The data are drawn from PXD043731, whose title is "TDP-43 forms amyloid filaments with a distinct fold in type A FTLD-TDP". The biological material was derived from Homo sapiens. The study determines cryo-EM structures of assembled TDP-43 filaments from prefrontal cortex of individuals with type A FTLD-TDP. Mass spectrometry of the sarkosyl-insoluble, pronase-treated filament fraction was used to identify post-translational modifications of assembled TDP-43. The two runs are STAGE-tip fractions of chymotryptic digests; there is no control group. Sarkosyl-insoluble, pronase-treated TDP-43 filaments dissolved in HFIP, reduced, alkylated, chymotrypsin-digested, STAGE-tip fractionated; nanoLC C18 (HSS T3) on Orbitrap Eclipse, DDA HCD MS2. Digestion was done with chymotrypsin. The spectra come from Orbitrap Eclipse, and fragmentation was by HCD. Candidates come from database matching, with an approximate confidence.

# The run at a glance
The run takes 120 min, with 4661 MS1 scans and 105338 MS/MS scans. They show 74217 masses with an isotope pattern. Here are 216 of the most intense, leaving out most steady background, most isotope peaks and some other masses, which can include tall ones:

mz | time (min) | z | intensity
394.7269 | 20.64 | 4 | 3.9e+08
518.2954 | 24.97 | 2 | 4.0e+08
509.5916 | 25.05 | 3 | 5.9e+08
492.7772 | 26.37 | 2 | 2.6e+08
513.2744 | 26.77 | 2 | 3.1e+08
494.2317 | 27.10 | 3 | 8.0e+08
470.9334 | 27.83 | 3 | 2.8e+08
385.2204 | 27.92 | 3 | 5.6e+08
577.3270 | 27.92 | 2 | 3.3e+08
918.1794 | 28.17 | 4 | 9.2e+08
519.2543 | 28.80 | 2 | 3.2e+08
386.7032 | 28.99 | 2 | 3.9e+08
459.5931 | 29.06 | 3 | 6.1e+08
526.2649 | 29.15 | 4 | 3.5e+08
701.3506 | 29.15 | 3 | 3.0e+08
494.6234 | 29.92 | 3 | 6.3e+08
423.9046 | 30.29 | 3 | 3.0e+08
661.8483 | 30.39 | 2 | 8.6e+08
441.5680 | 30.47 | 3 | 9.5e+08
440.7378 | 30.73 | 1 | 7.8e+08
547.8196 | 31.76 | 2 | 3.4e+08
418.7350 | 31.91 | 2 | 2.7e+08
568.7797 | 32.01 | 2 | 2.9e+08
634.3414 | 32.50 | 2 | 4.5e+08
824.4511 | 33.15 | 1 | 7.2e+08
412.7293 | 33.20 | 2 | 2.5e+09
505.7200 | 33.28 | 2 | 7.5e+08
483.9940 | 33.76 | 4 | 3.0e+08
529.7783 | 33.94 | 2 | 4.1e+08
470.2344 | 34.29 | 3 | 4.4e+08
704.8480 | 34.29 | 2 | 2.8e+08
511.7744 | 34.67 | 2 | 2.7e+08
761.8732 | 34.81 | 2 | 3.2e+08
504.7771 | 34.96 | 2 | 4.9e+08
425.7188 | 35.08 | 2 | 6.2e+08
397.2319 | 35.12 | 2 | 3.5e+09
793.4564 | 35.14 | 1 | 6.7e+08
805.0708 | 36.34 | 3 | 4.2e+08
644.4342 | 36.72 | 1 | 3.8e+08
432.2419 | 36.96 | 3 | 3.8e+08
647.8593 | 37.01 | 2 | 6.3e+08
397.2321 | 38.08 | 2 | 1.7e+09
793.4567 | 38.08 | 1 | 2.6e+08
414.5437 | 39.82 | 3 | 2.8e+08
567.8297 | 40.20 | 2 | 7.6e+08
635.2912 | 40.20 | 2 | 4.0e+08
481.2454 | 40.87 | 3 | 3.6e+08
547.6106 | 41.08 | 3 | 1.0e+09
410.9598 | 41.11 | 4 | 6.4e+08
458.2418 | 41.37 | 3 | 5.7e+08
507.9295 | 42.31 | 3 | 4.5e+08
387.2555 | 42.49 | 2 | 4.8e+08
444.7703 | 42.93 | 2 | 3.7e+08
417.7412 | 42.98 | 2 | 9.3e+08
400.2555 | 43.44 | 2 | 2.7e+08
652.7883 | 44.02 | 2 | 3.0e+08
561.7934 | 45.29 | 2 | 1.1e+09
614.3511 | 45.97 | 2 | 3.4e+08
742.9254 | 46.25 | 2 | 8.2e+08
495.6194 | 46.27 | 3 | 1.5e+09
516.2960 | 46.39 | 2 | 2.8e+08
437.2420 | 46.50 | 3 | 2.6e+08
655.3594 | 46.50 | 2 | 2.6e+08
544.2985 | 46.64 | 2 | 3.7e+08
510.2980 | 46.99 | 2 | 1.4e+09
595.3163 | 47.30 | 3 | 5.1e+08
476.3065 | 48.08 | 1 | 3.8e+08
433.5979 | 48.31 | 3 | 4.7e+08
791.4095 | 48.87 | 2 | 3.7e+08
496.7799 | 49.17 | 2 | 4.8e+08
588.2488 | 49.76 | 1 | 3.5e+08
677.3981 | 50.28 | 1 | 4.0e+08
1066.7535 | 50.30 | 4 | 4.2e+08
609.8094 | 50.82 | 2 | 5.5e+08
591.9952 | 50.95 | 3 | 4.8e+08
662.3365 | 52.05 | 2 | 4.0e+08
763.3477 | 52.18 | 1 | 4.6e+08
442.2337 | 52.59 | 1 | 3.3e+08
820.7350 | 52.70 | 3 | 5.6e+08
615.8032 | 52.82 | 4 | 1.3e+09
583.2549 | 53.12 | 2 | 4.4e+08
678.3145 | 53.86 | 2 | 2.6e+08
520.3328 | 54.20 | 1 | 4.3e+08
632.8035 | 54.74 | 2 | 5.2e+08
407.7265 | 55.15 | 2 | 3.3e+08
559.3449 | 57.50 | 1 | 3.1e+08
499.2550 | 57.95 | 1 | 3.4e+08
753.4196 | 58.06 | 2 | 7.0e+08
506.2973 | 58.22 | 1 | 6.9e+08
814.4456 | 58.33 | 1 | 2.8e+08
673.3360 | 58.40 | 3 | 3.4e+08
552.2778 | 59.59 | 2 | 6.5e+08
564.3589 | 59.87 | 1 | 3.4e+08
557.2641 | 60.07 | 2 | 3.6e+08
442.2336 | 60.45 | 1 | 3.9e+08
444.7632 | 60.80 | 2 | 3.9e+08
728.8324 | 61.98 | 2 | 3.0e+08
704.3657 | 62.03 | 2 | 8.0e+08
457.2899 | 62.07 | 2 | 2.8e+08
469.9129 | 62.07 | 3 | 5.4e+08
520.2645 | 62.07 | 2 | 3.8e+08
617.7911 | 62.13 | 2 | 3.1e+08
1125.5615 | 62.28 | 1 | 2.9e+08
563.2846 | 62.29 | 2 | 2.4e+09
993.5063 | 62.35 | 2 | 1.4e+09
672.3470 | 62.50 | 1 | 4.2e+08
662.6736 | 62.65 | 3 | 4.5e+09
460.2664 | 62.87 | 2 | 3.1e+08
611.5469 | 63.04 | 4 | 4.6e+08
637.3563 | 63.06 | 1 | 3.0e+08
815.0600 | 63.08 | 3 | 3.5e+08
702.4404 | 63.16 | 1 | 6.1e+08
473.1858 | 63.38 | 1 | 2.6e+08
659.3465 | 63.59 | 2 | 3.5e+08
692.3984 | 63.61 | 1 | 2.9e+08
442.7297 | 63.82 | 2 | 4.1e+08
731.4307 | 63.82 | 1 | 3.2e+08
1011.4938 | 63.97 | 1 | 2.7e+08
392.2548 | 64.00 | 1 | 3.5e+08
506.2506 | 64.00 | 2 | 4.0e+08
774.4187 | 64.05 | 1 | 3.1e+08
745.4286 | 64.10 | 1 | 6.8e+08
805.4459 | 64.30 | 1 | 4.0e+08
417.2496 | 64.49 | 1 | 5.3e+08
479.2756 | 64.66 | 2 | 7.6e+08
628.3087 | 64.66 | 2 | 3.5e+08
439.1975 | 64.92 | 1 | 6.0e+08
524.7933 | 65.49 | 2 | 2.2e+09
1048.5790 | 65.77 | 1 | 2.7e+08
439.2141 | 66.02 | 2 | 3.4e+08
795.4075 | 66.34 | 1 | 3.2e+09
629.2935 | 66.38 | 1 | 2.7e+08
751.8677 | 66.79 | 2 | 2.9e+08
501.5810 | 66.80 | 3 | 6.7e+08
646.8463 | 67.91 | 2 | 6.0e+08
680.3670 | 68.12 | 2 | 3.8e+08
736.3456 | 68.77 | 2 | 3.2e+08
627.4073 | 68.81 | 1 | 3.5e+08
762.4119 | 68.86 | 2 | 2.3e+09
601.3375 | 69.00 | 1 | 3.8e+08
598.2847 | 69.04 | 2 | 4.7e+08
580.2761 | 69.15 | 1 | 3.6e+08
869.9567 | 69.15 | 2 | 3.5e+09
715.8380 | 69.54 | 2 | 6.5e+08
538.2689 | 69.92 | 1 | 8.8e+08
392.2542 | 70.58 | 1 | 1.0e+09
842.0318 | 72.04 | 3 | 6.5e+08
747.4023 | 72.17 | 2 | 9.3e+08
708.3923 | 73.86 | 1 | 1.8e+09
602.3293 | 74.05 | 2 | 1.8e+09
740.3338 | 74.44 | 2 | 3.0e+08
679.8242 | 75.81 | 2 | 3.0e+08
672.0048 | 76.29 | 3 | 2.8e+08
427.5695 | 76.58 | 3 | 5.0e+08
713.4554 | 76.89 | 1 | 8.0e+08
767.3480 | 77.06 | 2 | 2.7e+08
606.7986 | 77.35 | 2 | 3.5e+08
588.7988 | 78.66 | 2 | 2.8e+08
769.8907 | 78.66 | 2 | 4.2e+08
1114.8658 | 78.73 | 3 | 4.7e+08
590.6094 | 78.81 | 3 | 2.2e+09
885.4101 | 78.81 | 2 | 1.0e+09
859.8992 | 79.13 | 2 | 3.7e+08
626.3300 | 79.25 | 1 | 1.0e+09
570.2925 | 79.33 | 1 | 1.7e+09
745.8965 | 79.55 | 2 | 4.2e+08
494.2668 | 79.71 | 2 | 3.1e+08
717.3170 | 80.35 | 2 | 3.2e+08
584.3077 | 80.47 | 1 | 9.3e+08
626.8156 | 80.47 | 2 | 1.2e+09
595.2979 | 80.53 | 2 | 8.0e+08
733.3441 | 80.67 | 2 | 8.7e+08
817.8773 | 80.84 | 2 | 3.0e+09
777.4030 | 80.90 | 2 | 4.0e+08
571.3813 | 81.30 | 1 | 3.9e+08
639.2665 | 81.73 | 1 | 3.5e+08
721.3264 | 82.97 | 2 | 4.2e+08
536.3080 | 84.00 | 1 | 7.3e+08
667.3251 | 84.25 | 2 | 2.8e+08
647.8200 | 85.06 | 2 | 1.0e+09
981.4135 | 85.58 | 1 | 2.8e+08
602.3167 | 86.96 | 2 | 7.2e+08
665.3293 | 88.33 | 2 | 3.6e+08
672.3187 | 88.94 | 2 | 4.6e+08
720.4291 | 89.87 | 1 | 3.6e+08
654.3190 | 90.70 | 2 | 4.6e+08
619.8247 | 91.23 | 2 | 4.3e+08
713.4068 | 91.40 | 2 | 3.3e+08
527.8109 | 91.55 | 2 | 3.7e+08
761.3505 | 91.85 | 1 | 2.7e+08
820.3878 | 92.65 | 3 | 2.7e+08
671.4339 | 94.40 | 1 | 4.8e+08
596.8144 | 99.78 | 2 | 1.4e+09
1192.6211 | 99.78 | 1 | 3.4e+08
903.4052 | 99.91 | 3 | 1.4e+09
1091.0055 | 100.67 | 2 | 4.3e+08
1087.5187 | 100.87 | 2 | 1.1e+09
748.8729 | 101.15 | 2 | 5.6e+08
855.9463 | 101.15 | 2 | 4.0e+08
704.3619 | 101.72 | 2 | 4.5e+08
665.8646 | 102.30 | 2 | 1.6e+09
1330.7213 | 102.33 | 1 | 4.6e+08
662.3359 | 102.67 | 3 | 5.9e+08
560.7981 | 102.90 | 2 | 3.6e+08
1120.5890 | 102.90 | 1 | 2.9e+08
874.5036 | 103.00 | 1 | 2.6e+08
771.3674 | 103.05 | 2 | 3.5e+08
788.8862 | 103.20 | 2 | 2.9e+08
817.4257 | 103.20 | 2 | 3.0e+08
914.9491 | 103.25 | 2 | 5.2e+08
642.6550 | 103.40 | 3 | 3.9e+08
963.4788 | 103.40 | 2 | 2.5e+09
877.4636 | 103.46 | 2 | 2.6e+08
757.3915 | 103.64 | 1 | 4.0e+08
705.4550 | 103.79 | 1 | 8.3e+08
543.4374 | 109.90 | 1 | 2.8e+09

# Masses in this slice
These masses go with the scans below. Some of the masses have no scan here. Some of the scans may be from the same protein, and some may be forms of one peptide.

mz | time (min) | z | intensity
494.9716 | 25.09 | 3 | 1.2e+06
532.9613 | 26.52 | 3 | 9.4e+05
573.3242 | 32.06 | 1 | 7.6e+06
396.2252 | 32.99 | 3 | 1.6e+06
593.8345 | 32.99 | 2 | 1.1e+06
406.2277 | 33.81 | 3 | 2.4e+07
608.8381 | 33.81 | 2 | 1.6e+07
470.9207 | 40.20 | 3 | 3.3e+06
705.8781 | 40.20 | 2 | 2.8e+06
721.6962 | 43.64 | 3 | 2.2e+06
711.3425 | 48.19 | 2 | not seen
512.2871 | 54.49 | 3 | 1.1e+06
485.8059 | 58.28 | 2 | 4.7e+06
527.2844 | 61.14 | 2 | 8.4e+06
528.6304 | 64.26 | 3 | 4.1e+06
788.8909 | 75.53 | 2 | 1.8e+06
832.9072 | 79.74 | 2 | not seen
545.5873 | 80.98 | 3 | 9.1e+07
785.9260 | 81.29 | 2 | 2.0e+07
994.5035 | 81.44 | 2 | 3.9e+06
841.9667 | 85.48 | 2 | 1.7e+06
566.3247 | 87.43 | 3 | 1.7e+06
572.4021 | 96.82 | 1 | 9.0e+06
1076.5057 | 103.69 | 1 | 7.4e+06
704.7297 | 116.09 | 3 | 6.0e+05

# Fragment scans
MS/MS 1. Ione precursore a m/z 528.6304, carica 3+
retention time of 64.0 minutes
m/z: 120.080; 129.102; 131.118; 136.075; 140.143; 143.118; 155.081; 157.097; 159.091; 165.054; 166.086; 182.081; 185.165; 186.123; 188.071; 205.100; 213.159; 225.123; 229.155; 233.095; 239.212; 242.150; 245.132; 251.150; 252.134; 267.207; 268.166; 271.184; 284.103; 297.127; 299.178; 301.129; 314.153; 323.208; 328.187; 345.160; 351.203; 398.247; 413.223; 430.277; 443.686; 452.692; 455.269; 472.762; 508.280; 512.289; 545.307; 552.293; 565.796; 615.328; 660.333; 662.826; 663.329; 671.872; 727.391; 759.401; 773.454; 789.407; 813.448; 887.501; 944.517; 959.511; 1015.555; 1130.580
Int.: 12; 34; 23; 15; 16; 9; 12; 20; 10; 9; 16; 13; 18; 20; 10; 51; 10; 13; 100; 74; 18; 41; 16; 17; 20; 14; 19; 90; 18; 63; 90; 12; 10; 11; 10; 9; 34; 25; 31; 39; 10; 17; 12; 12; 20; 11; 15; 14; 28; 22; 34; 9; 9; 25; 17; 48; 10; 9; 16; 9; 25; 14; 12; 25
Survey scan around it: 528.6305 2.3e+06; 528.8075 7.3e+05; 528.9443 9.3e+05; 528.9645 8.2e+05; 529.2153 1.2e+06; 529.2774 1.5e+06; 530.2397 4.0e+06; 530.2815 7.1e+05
Interpreted peaks: 759.401: y(7), 242.150: b(2), 430.277: y(4), 660.333: y(6), 565.796: y(11)^2, 671.872: y(13)^2, 944.517: y(9), 1130.580: y(11), 615.328: y(12)^2, 508.280: y(10)^2, 727.391: y(14)-17^2, 545.307: y(5), 225.123: b(2)-17, 1015.555: y(10), 472.762: y(9)^2, 328.187: int LVD, 887.501: y(8)
Likeliest peptide: LQLVDAGKVDDARAL
P(correct): 0.99

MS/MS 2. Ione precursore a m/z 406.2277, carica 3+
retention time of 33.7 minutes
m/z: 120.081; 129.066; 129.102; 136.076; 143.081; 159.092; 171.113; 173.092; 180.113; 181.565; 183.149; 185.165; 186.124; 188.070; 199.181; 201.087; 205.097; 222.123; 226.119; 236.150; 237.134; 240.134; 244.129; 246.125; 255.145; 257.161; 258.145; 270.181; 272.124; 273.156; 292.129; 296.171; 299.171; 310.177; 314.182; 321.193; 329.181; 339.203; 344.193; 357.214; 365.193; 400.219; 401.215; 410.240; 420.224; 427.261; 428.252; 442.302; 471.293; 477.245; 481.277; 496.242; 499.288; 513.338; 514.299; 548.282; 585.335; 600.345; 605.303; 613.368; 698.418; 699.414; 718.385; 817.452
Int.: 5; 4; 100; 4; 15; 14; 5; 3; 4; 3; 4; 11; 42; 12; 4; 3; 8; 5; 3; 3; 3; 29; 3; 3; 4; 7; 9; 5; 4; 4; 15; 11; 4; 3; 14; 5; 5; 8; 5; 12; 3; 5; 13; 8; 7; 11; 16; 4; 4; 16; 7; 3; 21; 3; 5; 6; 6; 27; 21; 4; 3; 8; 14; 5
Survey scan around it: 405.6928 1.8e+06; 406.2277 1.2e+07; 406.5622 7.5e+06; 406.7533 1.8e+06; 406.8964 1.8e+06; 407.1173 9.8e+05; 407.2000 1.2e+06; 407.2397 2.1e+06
Interpreted peaks: 499.288: b(5), 605.303: y(6), 428.252: int AEKV, 477.245: y(4), 292.129: y(2), 143.081: b(2), 159.092: imm. W, 718.385: y(7), 314.182: int GAGK, 357.214: int EKV, 205.097: y(1), 339.203: int EKV-18, 481.277: b(5)-18, 420.224: y(3), 257.161: int AGK, 548.282: y(5), 344.193: int AGKS, 270.181: int VIG, 400.219: b(4), 329.181: int AEK, 817.452: y(8), 273.156: int GKS, 255.145: int GKS-18, 299.171: int IGAG, 272.124: b(3), 471.293: a(5), 244.129: a(3)
Likeliest peptide: AAEKVIGAGKSW
P(correct): 0.99

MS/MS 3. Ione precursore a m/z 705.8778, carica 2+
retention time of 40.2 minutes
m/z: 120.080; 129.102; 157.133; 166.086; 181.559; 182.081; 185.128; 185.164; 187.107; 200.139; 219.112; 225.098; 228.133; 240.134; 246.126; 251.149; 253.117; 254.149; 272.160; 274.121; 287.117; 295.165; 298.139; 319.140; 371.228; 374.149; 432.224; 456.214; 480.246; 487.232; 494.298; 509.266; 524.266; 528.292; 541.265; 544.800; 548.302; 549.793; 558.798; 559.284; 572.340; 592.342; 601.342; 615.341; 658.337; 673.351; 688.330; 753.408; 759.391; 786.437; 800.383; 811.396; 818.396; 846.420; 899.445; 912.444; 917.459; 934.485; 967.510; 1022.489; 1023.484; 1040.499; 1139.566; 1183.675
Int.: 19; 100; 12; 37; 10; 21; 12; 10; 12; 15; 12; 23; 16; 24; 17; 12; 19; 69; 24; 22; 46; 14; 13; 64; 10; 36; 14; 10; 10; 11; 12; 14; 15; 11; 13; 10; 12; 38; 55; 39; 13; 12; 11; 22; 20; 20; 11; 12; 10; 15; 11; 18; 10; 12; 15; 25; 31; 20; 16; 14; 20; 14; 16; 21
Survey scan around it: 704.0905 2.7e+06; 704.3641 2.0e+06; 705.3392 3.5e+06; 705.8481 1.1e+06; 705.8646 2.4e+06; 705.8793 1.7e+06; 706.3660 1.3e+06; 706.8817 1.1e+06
Interpreted peaks: 558.798: b(11)^2, 549.793: b(11)-18^2, 917.459: b(9), 615.341: b(12)^2, 182.081: y(1), 658.337: b(6), 967.510: y(9), 899.445: b(9)-18, 295.165: y(2), 541.265: b(5)-18, 298.139: b(3)-18, 753.408: y(7), 494.298: y(4), 846.420: b(8), 548.302: y(10)^2, 187.107: b(2), 759.391: b(7)
Likeliest peptide: VSEKDVTSAKALY
P(correct): 0.99

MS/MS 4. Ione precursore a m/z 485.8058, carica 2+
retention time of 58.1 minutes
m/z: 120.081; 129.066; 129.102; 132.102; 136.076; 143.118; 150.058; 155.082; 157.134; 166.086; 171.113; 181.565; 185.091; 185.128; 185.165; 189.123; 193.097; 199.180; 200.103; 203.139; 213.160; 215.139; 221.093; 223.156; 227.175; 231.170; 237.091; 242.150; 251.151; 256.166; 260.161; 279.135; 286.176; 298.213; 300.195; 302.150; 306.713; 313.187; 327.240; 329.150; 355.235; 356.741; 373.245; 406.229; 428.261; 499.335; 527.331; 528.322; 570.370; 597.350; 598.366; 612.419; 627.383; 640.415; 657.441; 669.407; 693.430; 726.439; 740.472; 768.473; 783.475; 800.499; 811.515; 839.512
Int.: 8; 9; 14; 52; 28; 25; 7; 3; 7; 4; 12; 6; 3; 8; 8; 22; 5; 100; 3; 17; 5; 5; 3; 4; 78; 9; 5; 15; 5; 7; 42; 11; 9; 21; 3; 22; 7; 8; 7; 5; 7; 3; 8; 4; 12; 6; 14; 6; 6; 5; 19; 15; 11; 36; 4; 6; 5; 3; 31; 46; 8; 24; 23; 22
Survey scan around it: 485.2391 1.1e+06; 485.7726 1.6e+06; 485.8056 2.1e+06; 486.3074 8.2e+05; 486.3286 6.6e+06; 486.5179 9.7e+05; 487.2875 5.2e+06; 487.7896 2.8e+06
Interpreted peaks: 132.102: y(1), 768.473: b(7), 640.415: b(6), 143.118: a(2), 800.499: y(7), 811.515: a(8), 839.512: b(8), 203.139: y(2), 612.419: a(6), 527.331: b(5), 428.261: b(4), 171.113: b(2), 313.187: y(3)-18, 783.475: y(7)-17, 185.128: y(2)-18, 499.335: a(5)
Likeliest peptide: AVTRVIQAL
P(correct): 0.99

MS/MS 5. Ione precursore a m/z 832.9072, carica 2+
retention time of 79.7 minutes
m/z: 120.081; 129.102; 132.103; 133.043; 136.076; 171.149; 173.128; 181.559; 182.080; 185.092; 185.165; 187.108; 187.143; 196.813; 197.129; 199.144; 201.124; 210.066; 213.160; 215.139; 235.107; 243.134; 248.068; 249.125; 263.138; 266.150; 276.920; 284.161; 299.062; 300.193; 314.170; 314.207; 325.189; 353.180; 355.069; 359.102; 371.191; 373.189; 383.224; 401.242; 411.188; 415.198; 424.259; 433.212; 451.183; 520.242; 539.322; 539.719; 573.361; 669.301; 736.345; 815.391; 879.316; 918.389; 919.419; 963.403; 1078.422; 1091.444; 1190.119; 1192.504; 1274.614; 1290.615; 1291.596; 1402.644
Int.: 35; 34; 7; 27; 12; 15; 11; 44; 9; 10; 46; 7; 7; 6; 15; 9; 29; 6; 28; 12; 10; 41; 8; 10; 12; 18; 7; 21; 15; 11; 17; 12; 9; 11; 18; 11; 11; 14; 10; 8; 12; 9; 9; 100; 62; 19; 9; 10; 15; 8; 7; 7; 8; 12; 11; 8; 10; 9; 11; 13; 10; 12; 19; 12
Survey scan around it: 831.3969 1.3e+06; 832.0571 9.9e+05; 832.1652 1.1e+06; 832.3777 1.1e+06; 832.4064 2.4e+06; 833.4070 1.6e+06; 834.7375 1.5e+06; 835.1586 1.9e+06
Interpreted peaks: 185.165: a(2), 243.134: y(2)-18, 213.160: b(2), 133.043: imm. C(cam), 1291.596: y(11), 573.361: y(5), 373.189: b(3), 1274.614: y(11)-17, 1091.444: b(9), 963.403: b(8), 132.103: y(1)
Likeliest peptide: VLC[Carbamidomethyl]SEENMQKALEL selected as M+1
P(correct): 0.70

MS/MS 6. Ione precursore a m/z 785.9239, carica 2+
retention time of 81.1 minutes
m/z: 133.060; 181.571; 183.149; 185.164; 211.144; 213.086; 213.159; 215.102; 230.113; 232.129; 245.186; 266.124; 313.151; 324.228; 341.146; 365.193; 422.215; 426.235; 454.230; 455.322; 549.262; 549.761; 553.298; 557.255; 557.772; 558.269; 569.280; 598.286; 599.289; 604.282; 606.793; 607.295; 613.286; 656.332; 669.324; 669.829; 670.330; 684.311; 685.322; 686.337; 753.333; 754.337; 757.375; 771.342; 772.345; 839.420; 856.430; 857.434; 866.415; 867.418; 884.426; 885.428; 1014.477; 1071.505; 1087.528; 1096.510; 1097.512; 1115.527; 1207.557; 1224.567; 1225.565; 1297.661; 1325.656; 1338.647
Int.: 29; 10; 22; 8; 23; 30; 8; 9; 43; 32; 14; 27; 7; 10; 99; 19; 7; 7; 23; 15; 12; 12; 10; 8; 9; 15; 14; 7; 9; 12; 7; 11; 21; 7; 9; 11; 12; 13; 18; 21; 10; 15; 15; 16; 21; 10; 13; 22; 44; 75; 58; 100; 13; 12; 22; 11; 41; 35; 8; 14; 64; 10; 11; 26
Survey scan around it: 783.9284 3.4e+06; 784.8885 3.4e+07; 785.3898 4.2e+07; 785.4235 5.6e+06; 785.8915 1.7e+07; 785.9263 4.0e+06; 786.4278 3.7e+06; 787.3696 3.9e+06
Interpreted peaks: 1097.512: b(10)-18, 1115.527: b(10), 1087.528: a(10), 686.337: b(6), 455.322: y(4), 757.375: b(7), 558.269: b(10)^2, 245.186: y(2), 1014.477: b(9), 549.761: b(10)-18^2+i, 549.262: b(10)-18^2, 607.295: b(11)^2+i, 1325.656: b(12), 1297.661: a(12), 598.286: b(11)-17^2, 606.793: b(11)^2
Likeliest peptide: QRC[Carbamidomethyl]GAIAEQTPILL selected as M+1
P(correct): 0.85

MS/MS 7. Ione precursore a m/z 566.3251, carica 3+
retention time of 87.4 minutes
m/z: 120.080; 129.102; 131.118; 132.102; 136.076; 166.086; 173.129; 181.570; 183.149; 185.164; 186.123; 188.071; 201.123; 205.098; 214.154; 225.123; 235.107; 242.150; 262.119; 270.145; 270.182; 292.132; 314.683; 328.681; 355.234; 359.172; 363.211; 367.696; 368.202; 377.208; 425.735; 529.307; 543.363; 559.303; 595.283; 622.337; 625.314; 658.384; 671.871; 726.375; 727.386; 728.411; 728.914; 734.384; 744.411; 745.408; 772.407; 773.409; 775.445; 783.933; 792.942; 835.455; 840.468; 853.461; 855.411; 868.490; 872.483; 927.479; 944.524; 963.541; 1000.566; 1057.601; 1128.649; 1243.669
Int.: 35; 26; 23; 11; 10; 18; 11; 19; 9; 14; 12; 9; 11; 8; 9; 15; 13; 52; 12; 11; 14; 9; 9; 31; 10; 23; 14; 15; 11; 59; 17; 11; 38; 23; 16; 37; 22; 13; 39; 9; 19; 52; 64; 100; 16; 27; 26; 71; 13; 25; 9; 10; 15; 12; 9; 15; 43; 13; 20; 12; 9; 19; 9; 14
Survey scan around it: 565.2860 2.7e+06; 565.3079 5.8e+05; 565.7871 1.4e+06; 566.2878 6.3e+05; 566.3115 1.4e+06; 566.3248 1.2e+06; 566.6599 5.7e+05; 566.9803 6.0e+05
Relative to scan 1, this peptide measures about 113.08 Da heavier. The peaks in common include that scan's b(2). Shifted by that mass: scan 1's y(4) to 543.363 (y(5) here), y(5) to 658.384 (y(6) here), y(6) to 773.409 (y(7) here), y(7) to 872.483 (y(8) here), y(9) to 1057.601 (y(10) here).
Interpreted peaks: 773.409: y(7), 728.914: y(14)^2+i, 728.411: y(14)^2, 242.150: b(2), 872.483: y(8), 671.871: y(13)^2, 543.363: y(5), 622.337: y(12)^2, 783.933: y(15)-17^2, 1057.601: y(10), 225.123: b(2)-17, 1243.669: y(12), 658.384: y(6), 132.102: y(1), 529.307: y(10)^2, 355.234: b(3), 1128.649: y(11), 214.154: a(2)
Likeliest peptide: LQLVDAGKVDDARALL
P(correct): 0.99

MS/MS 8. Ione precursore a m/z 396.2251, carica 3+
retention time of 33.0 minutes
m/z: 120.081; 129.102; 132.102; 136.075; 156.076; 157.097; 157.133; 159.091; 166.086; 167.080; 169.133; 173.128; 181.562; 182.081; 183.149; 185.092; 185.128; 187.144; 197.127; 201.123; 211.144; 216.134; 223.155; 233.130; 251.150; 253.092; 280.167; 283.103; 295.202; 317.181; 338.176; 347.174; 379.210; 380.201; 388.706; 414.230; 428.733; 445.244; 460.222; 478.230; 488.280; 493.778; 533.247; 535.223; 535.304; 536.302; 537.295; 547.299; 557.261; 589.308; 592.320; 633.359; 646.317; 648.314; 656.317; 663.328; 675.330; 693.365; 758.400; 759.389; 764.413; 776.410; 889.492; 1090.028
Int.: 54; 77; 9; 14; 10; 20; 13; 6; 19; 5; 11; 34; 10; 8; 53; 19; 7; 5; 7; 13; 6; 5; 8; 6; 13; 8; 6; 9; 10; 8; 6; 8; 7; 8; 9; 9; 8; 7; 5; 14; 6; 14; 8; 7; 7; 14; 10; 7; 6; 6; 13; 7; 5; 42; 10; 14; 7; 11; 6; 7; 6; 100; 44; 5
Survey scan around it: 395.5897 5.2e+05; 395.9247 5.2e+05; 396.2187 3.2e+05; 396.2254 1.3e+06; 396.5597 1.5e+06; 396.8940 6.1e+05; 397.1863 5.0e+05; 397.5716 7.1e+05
Interpreted peaks: 776.410: y(6), 889.492: y(7), 648.314: y(5), 173.128: a(2), 493.778: y(8)^2, 201.123: b(2), 537.295: y(9)^2, 132.102: y(1), 388.706: y(6)^2, 380.201: y(6)-17^2, 185.128: y(2)-18, 445.244: y(7)^2, 759.389: y(6)-17, 488.280: y(4), 280.167: b(3)-18, 758.400: y(6)-18
Likeliest peptide: ISPIKC[Carbamidomethyl]REAL
P(correct): 0.99

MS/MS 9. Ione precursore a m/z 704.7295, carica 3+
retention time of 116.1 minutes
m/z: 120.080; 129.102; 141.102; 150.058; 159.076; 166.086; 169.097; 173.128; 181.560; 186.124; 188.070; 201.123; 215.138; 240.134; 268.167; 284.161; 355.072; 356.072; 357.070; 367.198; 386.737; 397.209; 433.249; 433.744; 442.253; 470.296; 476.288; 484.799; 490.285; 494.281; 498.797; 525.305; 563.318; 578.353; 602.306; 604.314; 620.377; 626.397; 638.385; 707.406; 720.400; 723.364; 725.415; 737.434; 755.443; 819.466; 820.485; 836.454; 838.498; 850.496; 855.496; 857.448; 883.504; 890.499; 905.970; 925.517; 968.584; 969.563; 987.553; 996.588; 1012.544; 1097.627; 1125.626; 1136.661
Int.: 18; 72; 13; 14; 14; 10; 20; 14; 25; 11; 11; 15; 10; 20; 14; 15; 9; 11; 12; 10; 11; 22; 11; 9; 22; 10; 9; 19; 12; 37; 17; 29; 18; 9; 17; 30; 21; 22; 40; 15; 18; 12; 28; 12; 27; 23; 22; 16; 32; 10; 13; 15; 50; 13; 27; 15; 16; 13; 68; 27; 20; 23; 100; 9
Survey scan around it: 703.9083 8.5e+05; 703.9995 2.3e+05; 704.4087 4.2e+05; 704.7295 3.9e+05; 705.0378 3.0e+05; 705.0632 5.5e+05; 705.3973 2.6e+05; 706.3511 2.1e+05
Interpreted peaks: 1125.626: b(9), 987.553: y(9), 883.504: b(7), 638.385: int PAVEKI, 494.281: y(9)^2, 525.305: int PAVEK, 755.443: b(6), 996.588: b(8), 905.970: y(16)-17^2, 1097.627: a(9), 819.466: y(7), 626.397: b(5), 397.209: int EPAV, 442.253: b(7)^2, 169.097: int PA, 563.318: b(9)^2, 720.400: y(6), 498.797: b(8)^2, 968.584: a(8), 925.517: b(16)^2, 201.123: int IS, 150.058: y(1), 173.128: int IS-28, 268.167: int PAV, 141.102: int PA-28, 890.499: y(8), 490.285: b(8)-17^2, 737.434: b(6)-18, 433.249: b(7)-18^2, 470.296: int KVIE, 433.744: b(7)-17^2
Likeliest peptide: RKVIEEQLEPAVEKISIM
P(correct): 0.98

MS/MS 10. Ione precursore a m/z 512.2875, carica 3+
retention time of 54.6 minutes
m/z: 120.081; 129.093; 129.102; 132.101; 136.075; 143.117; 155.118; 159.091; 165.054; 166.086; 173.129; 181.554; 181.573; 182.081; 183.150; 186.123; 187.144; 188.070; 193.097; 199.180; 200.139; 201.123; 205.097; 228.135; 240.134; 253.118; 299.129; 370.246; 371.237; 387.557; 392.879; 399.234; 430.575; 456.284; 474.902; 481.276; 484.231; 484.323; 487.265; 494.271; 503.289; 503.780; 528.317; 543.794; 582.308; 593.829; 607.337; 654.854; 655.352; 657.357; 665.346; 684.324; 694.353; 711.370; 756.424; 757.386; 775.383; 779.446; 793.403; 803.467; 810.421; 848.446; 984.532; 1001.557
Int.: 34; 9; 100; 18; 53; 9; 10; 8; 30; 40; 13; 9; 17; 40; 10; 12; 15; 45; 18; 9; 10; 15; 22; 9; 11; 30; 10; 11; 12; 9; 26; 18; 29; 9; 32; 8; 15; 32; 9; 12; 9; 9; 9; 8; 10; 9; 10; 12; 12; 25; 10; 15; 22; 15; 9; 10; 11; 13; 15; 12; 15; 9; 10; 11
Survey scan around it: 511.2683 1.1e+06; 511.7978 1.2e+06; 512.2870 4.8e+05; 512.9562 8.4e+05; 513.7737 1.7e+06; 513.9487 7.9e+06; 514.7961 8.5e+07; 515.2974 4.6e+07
Interpreted peaks: 136.075: imm. Y, 182.081: y(1), 657.357: b(6), 984.532: b(9), 528.317: b(5), 756.424: b(7)
Likeliest peptide: KTGLQEVEVKAAVY
P(correct): 0.90

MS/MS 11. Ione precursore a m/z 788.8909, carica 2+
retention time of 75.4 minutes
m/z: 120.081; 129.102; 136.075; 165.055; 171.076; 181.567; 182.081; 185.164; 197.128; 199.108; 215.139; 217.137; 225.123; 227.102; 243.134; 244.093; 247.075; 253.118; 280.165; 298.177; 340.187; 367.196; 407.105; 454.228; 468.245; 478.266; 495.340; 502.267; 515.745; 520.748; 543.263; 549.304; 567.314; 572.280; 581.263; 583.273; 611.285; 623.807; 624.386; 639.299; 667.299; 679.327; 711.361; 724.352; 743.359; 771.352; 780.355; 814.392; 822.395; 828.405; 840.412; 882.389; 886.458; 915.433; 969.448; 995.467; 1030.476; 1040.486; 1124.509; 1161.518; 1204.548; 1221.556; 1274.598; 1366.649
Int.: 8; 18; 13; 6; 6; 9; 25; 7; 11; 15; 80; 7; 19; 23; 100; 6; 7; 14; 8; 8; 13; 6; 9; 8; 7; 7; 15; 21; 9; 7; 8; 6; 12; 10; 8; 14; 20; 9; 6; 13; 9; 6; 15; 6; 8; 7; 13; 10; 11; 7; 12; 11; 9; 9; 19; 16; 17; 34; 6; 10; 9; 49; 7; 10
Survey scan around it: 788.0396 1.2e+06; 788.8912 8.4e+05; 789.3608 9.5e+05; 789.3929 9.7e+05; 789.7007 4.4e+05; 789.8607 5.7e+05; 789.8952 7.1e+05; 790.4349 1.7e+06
Interpreted peaks: 243.134: b(2), 215.139: a(2), 1221.556: y(10), 182.081: y(1), 227.102: int PE, 611.285: y(10)^2, 225.123: b(2)-18, 995.467: y(8), 199.108: int PE-28, 253.118: y(2), 583.273: int PELNE, 639.299: y(5), 136.075: imm. Y, 340.187: int IPE, 882.389: y(7), 454.228: int PELN, 244.093: int NE, 1124.509: y(9)
Likeliest peptide: ELIPELNEKEEAY
P(correct): 0.99

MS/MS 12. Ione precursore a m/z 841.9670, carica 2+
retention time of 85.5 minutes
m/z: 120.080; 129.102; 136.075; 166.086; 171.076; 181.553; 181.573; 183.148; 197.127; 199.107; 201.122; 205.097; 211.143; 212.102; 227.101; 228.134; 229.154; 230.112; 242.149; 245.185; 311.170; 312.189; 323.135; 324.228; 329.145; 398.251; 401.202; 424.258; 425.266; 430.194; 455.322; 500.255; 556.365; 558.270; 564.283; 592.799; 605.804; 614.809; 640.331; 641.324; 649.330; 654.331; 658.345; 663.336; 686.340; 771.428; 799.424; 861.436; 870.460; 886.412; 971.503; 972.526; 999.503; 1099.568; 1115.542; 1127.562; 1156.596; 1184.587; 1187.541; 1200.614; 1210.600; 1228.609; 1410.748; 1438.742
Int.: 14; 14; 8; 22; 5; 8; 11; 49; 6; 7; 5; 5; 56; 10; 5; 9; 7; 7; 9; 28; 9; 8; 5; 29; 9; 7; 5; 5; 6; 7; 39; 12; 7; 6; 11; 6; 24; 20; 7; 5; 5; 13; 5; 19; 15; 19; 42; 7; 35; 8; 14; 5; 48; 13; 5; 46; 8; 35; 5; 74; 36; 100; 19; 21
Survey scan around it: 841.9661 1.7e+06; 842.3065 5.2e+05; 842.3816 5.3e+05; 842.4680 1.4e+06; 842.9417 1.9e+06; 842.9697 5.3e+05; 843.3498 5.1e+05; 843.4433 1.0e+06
Interpreted peaks: 1228.609: b(11), 1200.614: a(11), 211.143: int PI, 183.148: int PI-28, 999.503: b(9), 1127.562: b(10), 799.424: b(7), 455.322: y(4), 1210.600: b(11)-18, 870.460: b(8), 324.228: int PIL, 245.185: y(2), 605.804: b(11)-18^2, 1438.742: b(13), 614.809: b(11)^2, 1410.748: a(13), 771.428: a(7), 663.336: b(12)^2, 686.340: b(6), 971.503: a(9), 654.331: b(12)-18^2, 1099.568: a(10), 500.255: b(9)^2, 564.283: b(10)^2, 212.102: int QT-18, 329.145: int AEQ, 242.149: b(2), 312.189: int TPI, 230.112: int QT, 556.365: y(5), 398.251: b(3), 199.107: int TP, 430.194: int AEQT, 658.345: a(6)
Likeliest peptide: LQRC[Carbamidomethyl]GAIAEQTPILL
P(correct): 0.99

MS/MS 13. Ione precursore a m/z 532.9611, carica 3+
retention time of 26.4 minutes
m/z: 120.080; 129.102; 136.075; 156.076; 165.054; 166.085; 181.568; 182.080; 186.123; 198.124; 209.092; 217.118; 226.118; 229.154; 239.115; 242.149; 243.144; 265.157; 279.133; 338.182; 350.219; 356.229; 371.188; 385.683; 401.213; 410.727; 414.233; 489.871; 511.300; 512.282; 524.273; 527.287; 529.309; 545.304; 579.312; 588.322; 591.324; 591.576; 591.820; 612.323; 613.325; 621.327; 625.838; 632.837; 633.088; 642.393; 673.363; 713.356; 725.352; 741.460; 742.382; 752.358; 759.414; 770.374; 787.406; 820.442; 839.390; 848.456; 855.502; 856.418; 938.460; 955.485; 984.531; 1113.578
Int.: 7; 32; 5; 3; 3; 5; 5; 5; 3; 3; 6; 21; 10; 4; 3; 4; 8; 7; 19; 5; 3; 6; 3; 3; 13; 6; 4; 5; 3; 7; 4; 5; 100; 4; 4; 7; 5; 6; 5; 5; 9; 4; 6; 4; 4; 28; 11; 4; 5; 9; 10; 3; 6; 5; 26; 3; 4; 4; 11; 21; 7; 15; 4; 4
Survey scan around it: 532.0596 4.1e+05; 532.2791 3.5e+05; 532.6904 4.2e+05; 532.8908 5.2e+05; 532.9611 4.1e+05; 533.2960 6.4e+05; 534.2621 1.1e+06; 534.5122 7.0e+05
Interpreted peaks: 529.309: y(4), 129.102: y(1)-18, 642.393: y(5), 856.418: b(7), 955.485: b(8), 855.502: y(7), 742.382: b(6), 226.118: b(2)-17, 741.460: y(6), 613.325: b(5), 243.144: b(2), 512.282: y(4)-17, 938.460: b(8)-17, 265.157: y(4)^2, 356.229: b(3), 612.323: y(10)-18^2, 725.352: b(6)-17, 527.287: p-17^3, 839.390: b(7)-17, 242.149: int IQ, 621.327: y(10)^2, 1113.578: y(9), 984.531: y(8), 511.300: y(4)-18
Likeliest peptide: NKIQEENVIPREK
P(correct): 0.99

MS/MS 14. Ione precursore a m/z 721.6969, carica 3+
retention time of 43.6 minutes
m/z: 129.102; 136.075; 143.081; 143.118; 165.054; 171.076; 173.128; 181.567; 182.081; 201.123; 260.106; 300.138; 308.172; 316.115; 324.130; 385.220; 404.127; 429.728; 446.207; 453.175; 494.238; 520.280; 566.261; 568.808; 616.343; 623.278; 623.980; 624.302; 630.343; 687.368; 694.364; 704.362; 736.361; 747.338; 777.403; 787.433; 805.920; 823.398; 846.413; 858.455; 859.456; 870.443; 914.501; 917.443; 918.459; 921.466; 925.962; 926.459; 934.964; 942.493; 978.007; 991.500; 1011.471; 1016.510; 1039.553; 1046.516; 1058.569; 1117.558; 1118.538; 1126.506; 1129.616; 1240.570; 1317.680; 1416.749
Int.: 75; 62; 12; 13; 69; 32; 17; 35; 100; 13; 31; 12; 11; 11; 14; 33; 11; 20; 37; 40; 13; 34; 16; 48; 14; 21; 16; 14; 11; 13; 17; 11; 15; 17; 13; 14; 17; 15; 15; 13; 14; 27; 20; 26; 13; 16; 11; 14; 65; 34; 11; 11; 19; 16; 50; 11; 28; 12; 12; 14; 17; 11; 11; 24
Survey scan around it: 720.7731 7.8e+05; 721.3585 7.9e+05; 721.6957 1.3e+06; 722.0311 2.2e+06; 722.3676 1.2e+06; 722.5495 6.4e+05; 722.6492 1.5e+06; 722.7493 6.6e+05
Interpreted peaks: 182.081: y(1), 934.964: b(17)^2, 136.075: imm. Y, 453.175: int HGEE, 260.106: b(2), 870.443: b(16)^2, 917.443: y(8), 1416.749: b(13), 429.728: b(7)^2, 747.338: y(6), 805.920: b(15)^2, 1016.510: y(9), 846.413: y(7), 324.130: int HGE, 859.456: b(7)+i, 926.459: b(17)-17^2, 858.455: b(7), 777.403: b(14)^2, 1117.558: y(10), 308.172: int AVH, 630.343: b(5), 316.115: int GEE, 991.500: b(18)^2, 925.962: b(17)-18^2, 1046.516: b(9), 1317.680: b(12)
Likeliest peptide: VC[Carbamidomethyl]KKNLDSTTVAVHGEEIY
P(correct): 0.99

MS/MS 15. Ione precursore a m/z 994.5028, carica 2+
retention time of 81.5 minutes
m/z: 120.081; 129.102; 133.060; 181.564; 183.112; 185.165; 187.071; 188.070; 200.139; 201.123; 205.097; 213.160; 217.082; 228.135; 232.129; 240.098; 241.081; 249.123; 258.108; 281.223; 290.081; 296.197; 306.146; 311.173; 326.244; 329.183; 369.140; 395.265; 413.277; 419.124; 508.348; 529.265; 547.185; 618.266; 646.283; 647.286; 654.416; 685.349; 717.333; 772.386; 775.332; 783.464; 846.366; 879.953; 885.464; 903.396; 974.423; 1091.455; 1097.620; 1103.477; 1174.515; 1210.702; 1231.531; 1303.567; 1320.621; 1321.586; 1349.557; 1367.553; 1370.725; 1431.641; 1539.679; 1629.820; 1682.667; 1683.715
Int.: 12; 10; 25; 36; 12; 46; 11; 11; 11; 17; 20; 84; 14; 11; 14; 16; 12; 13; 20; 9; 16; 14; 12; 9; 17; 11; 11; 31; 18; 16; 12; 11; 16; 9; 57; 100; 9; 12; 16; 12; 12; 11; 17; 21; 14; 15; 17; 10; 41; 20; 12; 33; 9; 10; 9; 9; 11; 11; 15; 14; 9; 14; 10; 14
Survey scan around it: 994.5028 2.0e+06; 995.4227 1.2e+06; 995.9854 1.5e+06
Interpreted peaks: 213.160: b(2), 185.165: a(2), 1097.620: b(10), 1210.702: b(11), 395.265: b(4)-18, 133.060: y(1), 413.277: b(4), 326.244: b(3), 547.185: int C[Carbamidomethyl]EEQ, 419.124: int C[Carbamidomethyl]EE, 1370.725: b(12), 232.129: y(2), 508.348: b(5)-18, 783.464: b(7), 329.183: int SLQ, 654.416: b(6), 618.266: y(5), 311.173: int SLQ-18
Likeliest peptide: VLISLQEAKDIC[Carbamidomethyl]EEQVN
P(correct): 0.99

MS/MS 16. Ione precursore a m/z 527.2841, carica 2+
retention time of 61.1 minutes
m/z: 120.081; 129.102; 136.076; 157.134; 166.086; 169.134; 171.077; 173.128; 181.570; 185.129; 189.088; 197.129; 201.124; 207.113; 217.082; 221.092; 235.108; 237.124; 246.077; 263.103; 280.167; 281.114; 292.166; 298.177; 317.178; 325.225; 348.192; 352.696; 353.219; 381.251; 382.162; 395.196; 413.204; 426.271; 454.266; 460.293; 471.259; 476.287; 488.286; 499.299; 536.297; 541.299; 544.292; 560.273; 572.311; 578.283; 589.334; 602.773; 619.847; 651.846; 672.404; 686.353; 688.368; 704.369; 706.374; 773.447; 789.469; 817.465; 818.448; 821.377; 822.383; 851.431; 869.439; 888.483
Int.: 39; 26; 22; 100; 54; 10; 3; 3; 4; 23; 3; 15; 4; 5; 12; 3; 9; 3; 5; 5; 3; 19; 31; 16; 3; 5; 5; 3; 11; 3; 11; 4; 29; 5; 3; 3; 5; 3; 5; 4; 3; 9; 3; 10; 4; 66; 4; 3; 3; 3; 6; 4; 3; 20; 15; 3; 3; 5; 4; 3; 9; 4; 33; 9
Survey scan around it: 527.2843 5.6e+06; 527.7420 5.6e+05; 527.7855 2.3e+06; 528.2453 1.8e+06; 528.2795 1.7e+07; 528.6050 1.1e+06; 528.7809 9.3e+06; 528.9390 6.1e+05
Interpreted peaks: 157.134: a(2), 578.283: y(5), 166.086: y(1), 120.081: imm. F, 869.439: y(7), 292.166: int YK, 413.204: int PVTD, 185.129: b(2), 136.076: imm. Y, 281.114: y(2), 298.177: int PVT, 197.129: int PV, 706.374: y(6), 217.082: int TD, 382.162: y(3), 169.134: int PV-28, 560.273: y(5)-18, 888.483: b(8), 672.404: b(6), 263.103: y(2)-18, 325.225: int KPV, 426.271: int KPVT, 488.286: int YKPV, 348.192: b(3), 851.431: y(7)-18, 201.124: int VT, 688.368: y(6)-18, 189.088: int TD-28, 173.128: int VT-28, 476.287: b(4), 280.167: int PVT-18
Likeliest peptide: AIYKPVTDF
P(correct): 0.99

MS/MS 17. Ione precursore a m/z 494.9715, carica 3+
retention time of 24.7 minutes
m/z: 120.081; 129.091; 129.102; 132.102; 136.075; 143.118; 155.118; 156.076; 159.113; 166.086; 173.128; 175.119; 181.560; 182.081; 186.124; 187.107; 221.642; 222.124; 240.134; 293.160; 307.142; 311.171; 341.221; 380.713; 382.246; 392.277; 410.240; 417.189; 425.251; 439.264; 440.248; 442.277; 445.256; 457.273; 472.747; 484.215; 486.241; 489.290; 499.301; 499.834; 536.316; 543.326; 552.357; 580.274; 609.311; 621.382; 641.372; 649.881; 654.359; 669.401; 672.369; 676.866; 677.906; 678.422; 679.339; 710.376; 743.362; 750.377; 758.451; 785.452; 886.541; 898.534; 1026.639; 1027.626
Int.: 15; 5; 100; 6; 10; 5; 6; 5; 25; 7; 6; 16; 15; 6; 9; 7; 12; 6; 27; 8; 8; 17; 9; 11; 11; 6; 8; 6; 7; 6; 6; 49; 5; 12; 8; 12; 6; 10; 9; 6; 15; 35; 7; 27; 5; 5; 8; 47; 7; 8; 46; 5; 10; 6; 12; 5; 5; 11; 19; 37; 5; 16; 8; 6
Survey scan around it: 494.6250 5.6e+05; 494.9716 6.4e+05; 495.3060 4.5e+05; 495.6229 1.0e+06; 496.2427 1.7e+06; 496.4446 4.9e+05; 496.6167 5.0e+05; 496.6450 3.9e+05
Interpreted peaks: 442.277: y(4), 672.369: y(6), 785.452: y(7), 543.326: y(5), 240.134: b(2)-18, 311.171: b(3)-18, 898.534: y(8), 175.119: y(1), 221.642: y(4)^2, 457.273: b(4), 677.906: y(12)^2, 341.221: b(6)-17^2, 1026.639: y(9), 425.251: y(4)-17, 654.359: y(6)-18, 439.264: b(4)-18, 440.248: b(4)-17
Likeliest peptide: KEAKKIIETPGIR
P(correct): 0.99

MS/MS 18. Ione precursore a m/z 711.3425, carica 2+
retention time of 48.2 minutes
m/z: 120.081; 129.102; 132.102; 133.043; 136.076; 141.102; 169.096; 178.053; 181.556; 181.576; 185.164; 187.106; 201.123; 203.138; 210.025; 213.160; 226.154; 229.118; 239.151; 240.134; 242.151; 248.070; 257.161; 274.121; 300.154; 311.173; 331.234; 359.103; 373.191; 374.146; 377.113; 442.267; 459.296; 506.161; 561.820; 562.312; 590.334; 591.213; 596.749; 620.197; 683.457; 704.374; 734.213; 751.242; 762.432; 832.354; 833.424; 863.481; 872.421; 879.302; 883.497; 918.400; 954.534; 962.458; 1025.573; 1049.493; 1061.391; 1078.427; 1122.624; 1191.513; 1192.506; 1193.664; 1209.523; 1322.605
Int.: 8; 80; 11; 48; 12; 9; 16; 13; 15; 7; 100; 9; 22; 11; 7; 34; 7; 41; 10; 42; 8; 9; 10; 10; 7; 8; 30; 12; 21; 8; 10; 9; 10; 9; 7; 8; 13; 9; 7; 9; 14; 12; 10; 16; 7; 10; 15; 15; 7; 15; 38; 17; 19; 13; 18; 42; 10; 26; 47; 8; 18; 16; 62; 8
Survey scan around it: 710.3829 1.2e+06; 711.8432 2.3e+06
Interpreted peaks: 185.164: a(2), 1209.523: y(10), 133.043: imm. C(cam), 1049.493: y(9), 213.160: b(2), 331.234: y(3), 373.191: b(3), 1192.506: y(10)-17, 833.424: y(7), 962.458: y(8), 590.334: y(5), 704.374: y(6), 359.103: int C[Carbamidomethyl]SE-18, 203.138: y(2), 132.102: y(1), 459.296: y(4), 377.113: int C[Carbamidomethyl]SE, 832.354: b(7), 442.267: y(4)-17, 1191.513: y(10)-18, 1322.605: y(11), 596.749: y(10)-17^2
Likeliest peptide: VLC[Carbamidomethyl]SEENMQKAL
P(correct): 0.99

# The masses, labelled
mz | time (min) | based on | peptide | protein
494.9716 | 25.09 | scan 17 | KEAKKIIETPGIR | LRPPRC
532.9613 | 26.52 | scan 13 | NKIQEENVIPREK | LRPPRC
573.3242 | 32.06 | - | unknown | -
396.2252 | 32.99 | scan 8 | ISPIKC[Carbamidomethyl]REAL | C3
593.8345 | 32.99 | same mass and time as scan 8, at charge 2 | ISPIKC[Carbamidomethyl]REAL | C3
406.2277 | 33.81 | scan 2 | AAEKVIGAGKSW | CSRP1
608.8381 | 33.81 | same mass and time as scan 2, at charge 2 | AAEKVIGAGKSW | CSRP1
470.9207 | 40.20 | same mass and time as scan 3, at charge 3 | VSEKDVTSAKALY | LRPPRC
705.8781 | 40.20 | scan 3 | VSEKDVTSAKALY | LRPPRC
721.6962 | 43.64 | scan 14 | VC[Carbamidomethyl]KKNLDSTTVAVHGEEIY | CSRP1
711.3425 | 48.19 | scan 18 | VLC[Carbamidomethyl]SEENMQKAL | LRPPRC
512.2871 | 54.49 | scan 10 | KTGLQEVEVKAAVY | C3
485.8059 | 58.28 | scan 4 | AVTRVIQAL | LRPPRC
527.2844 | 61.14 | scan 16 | AIYKPVTDF | LRPPRC
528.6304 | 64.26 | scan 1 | LQLVDAGKVDDARAL | LRPPRC
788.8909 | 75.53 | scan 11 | ELIPELNEKEEAY | LRPPRC
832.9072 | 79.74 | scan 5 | VLC[Carbamidomethyl]SEENMQKALEL selected as M+1 (uncertain) | LRPPRC, if the peptide is right
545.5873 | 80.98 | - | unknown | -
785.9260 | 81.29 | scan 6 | QRC[Carbamidomethyl]GAIAEQTPILL selected as M+1 | LRPPRC
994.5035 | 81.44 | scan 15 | VLISLQEAKDIC[Carbamidomethyl]EEQVN | C3
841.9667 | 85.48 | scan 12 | LQRC[Carbamidomethyl]GAIAEQTPILL | LRPPRC
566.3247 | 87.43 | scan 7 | LQLVDAGKVDDARALL | LRPPRC
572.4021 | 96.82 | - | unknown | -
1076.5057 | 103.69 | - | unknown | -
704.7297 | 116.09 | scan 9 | RKVIEEQLEPAVEKISIM | LRPPRC

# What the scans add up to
- Scans 1, 3, 4, 6, 7, 9, 11, 12, 13, 16, 17 and 18: 12 peptides of Leucine-rich PPR motif-containing protein, mitochondrial (LRPPRC, P42704). These scans cover residues 688-699, 905-917, 979-991, 1141-1149, 1223-1240, 1249-1257, 1259-1288, 1309-1321 and 1329-1341 of its 1394 residues. Scan 5 may belong here too.
- Scans 2 and 14: 2 peptides of Cysteine and glycine-rich protein 1 (CSRP1, P21291). These scans cover residues 39-57 and 128-139 of its 193 residues.
- Scans 8, 10 and 15: 3 peptides of Complement C3 (C3, P01024). These scans cover residues 904-917, 1147-1163 and 1585-1594 of its 1663 residues.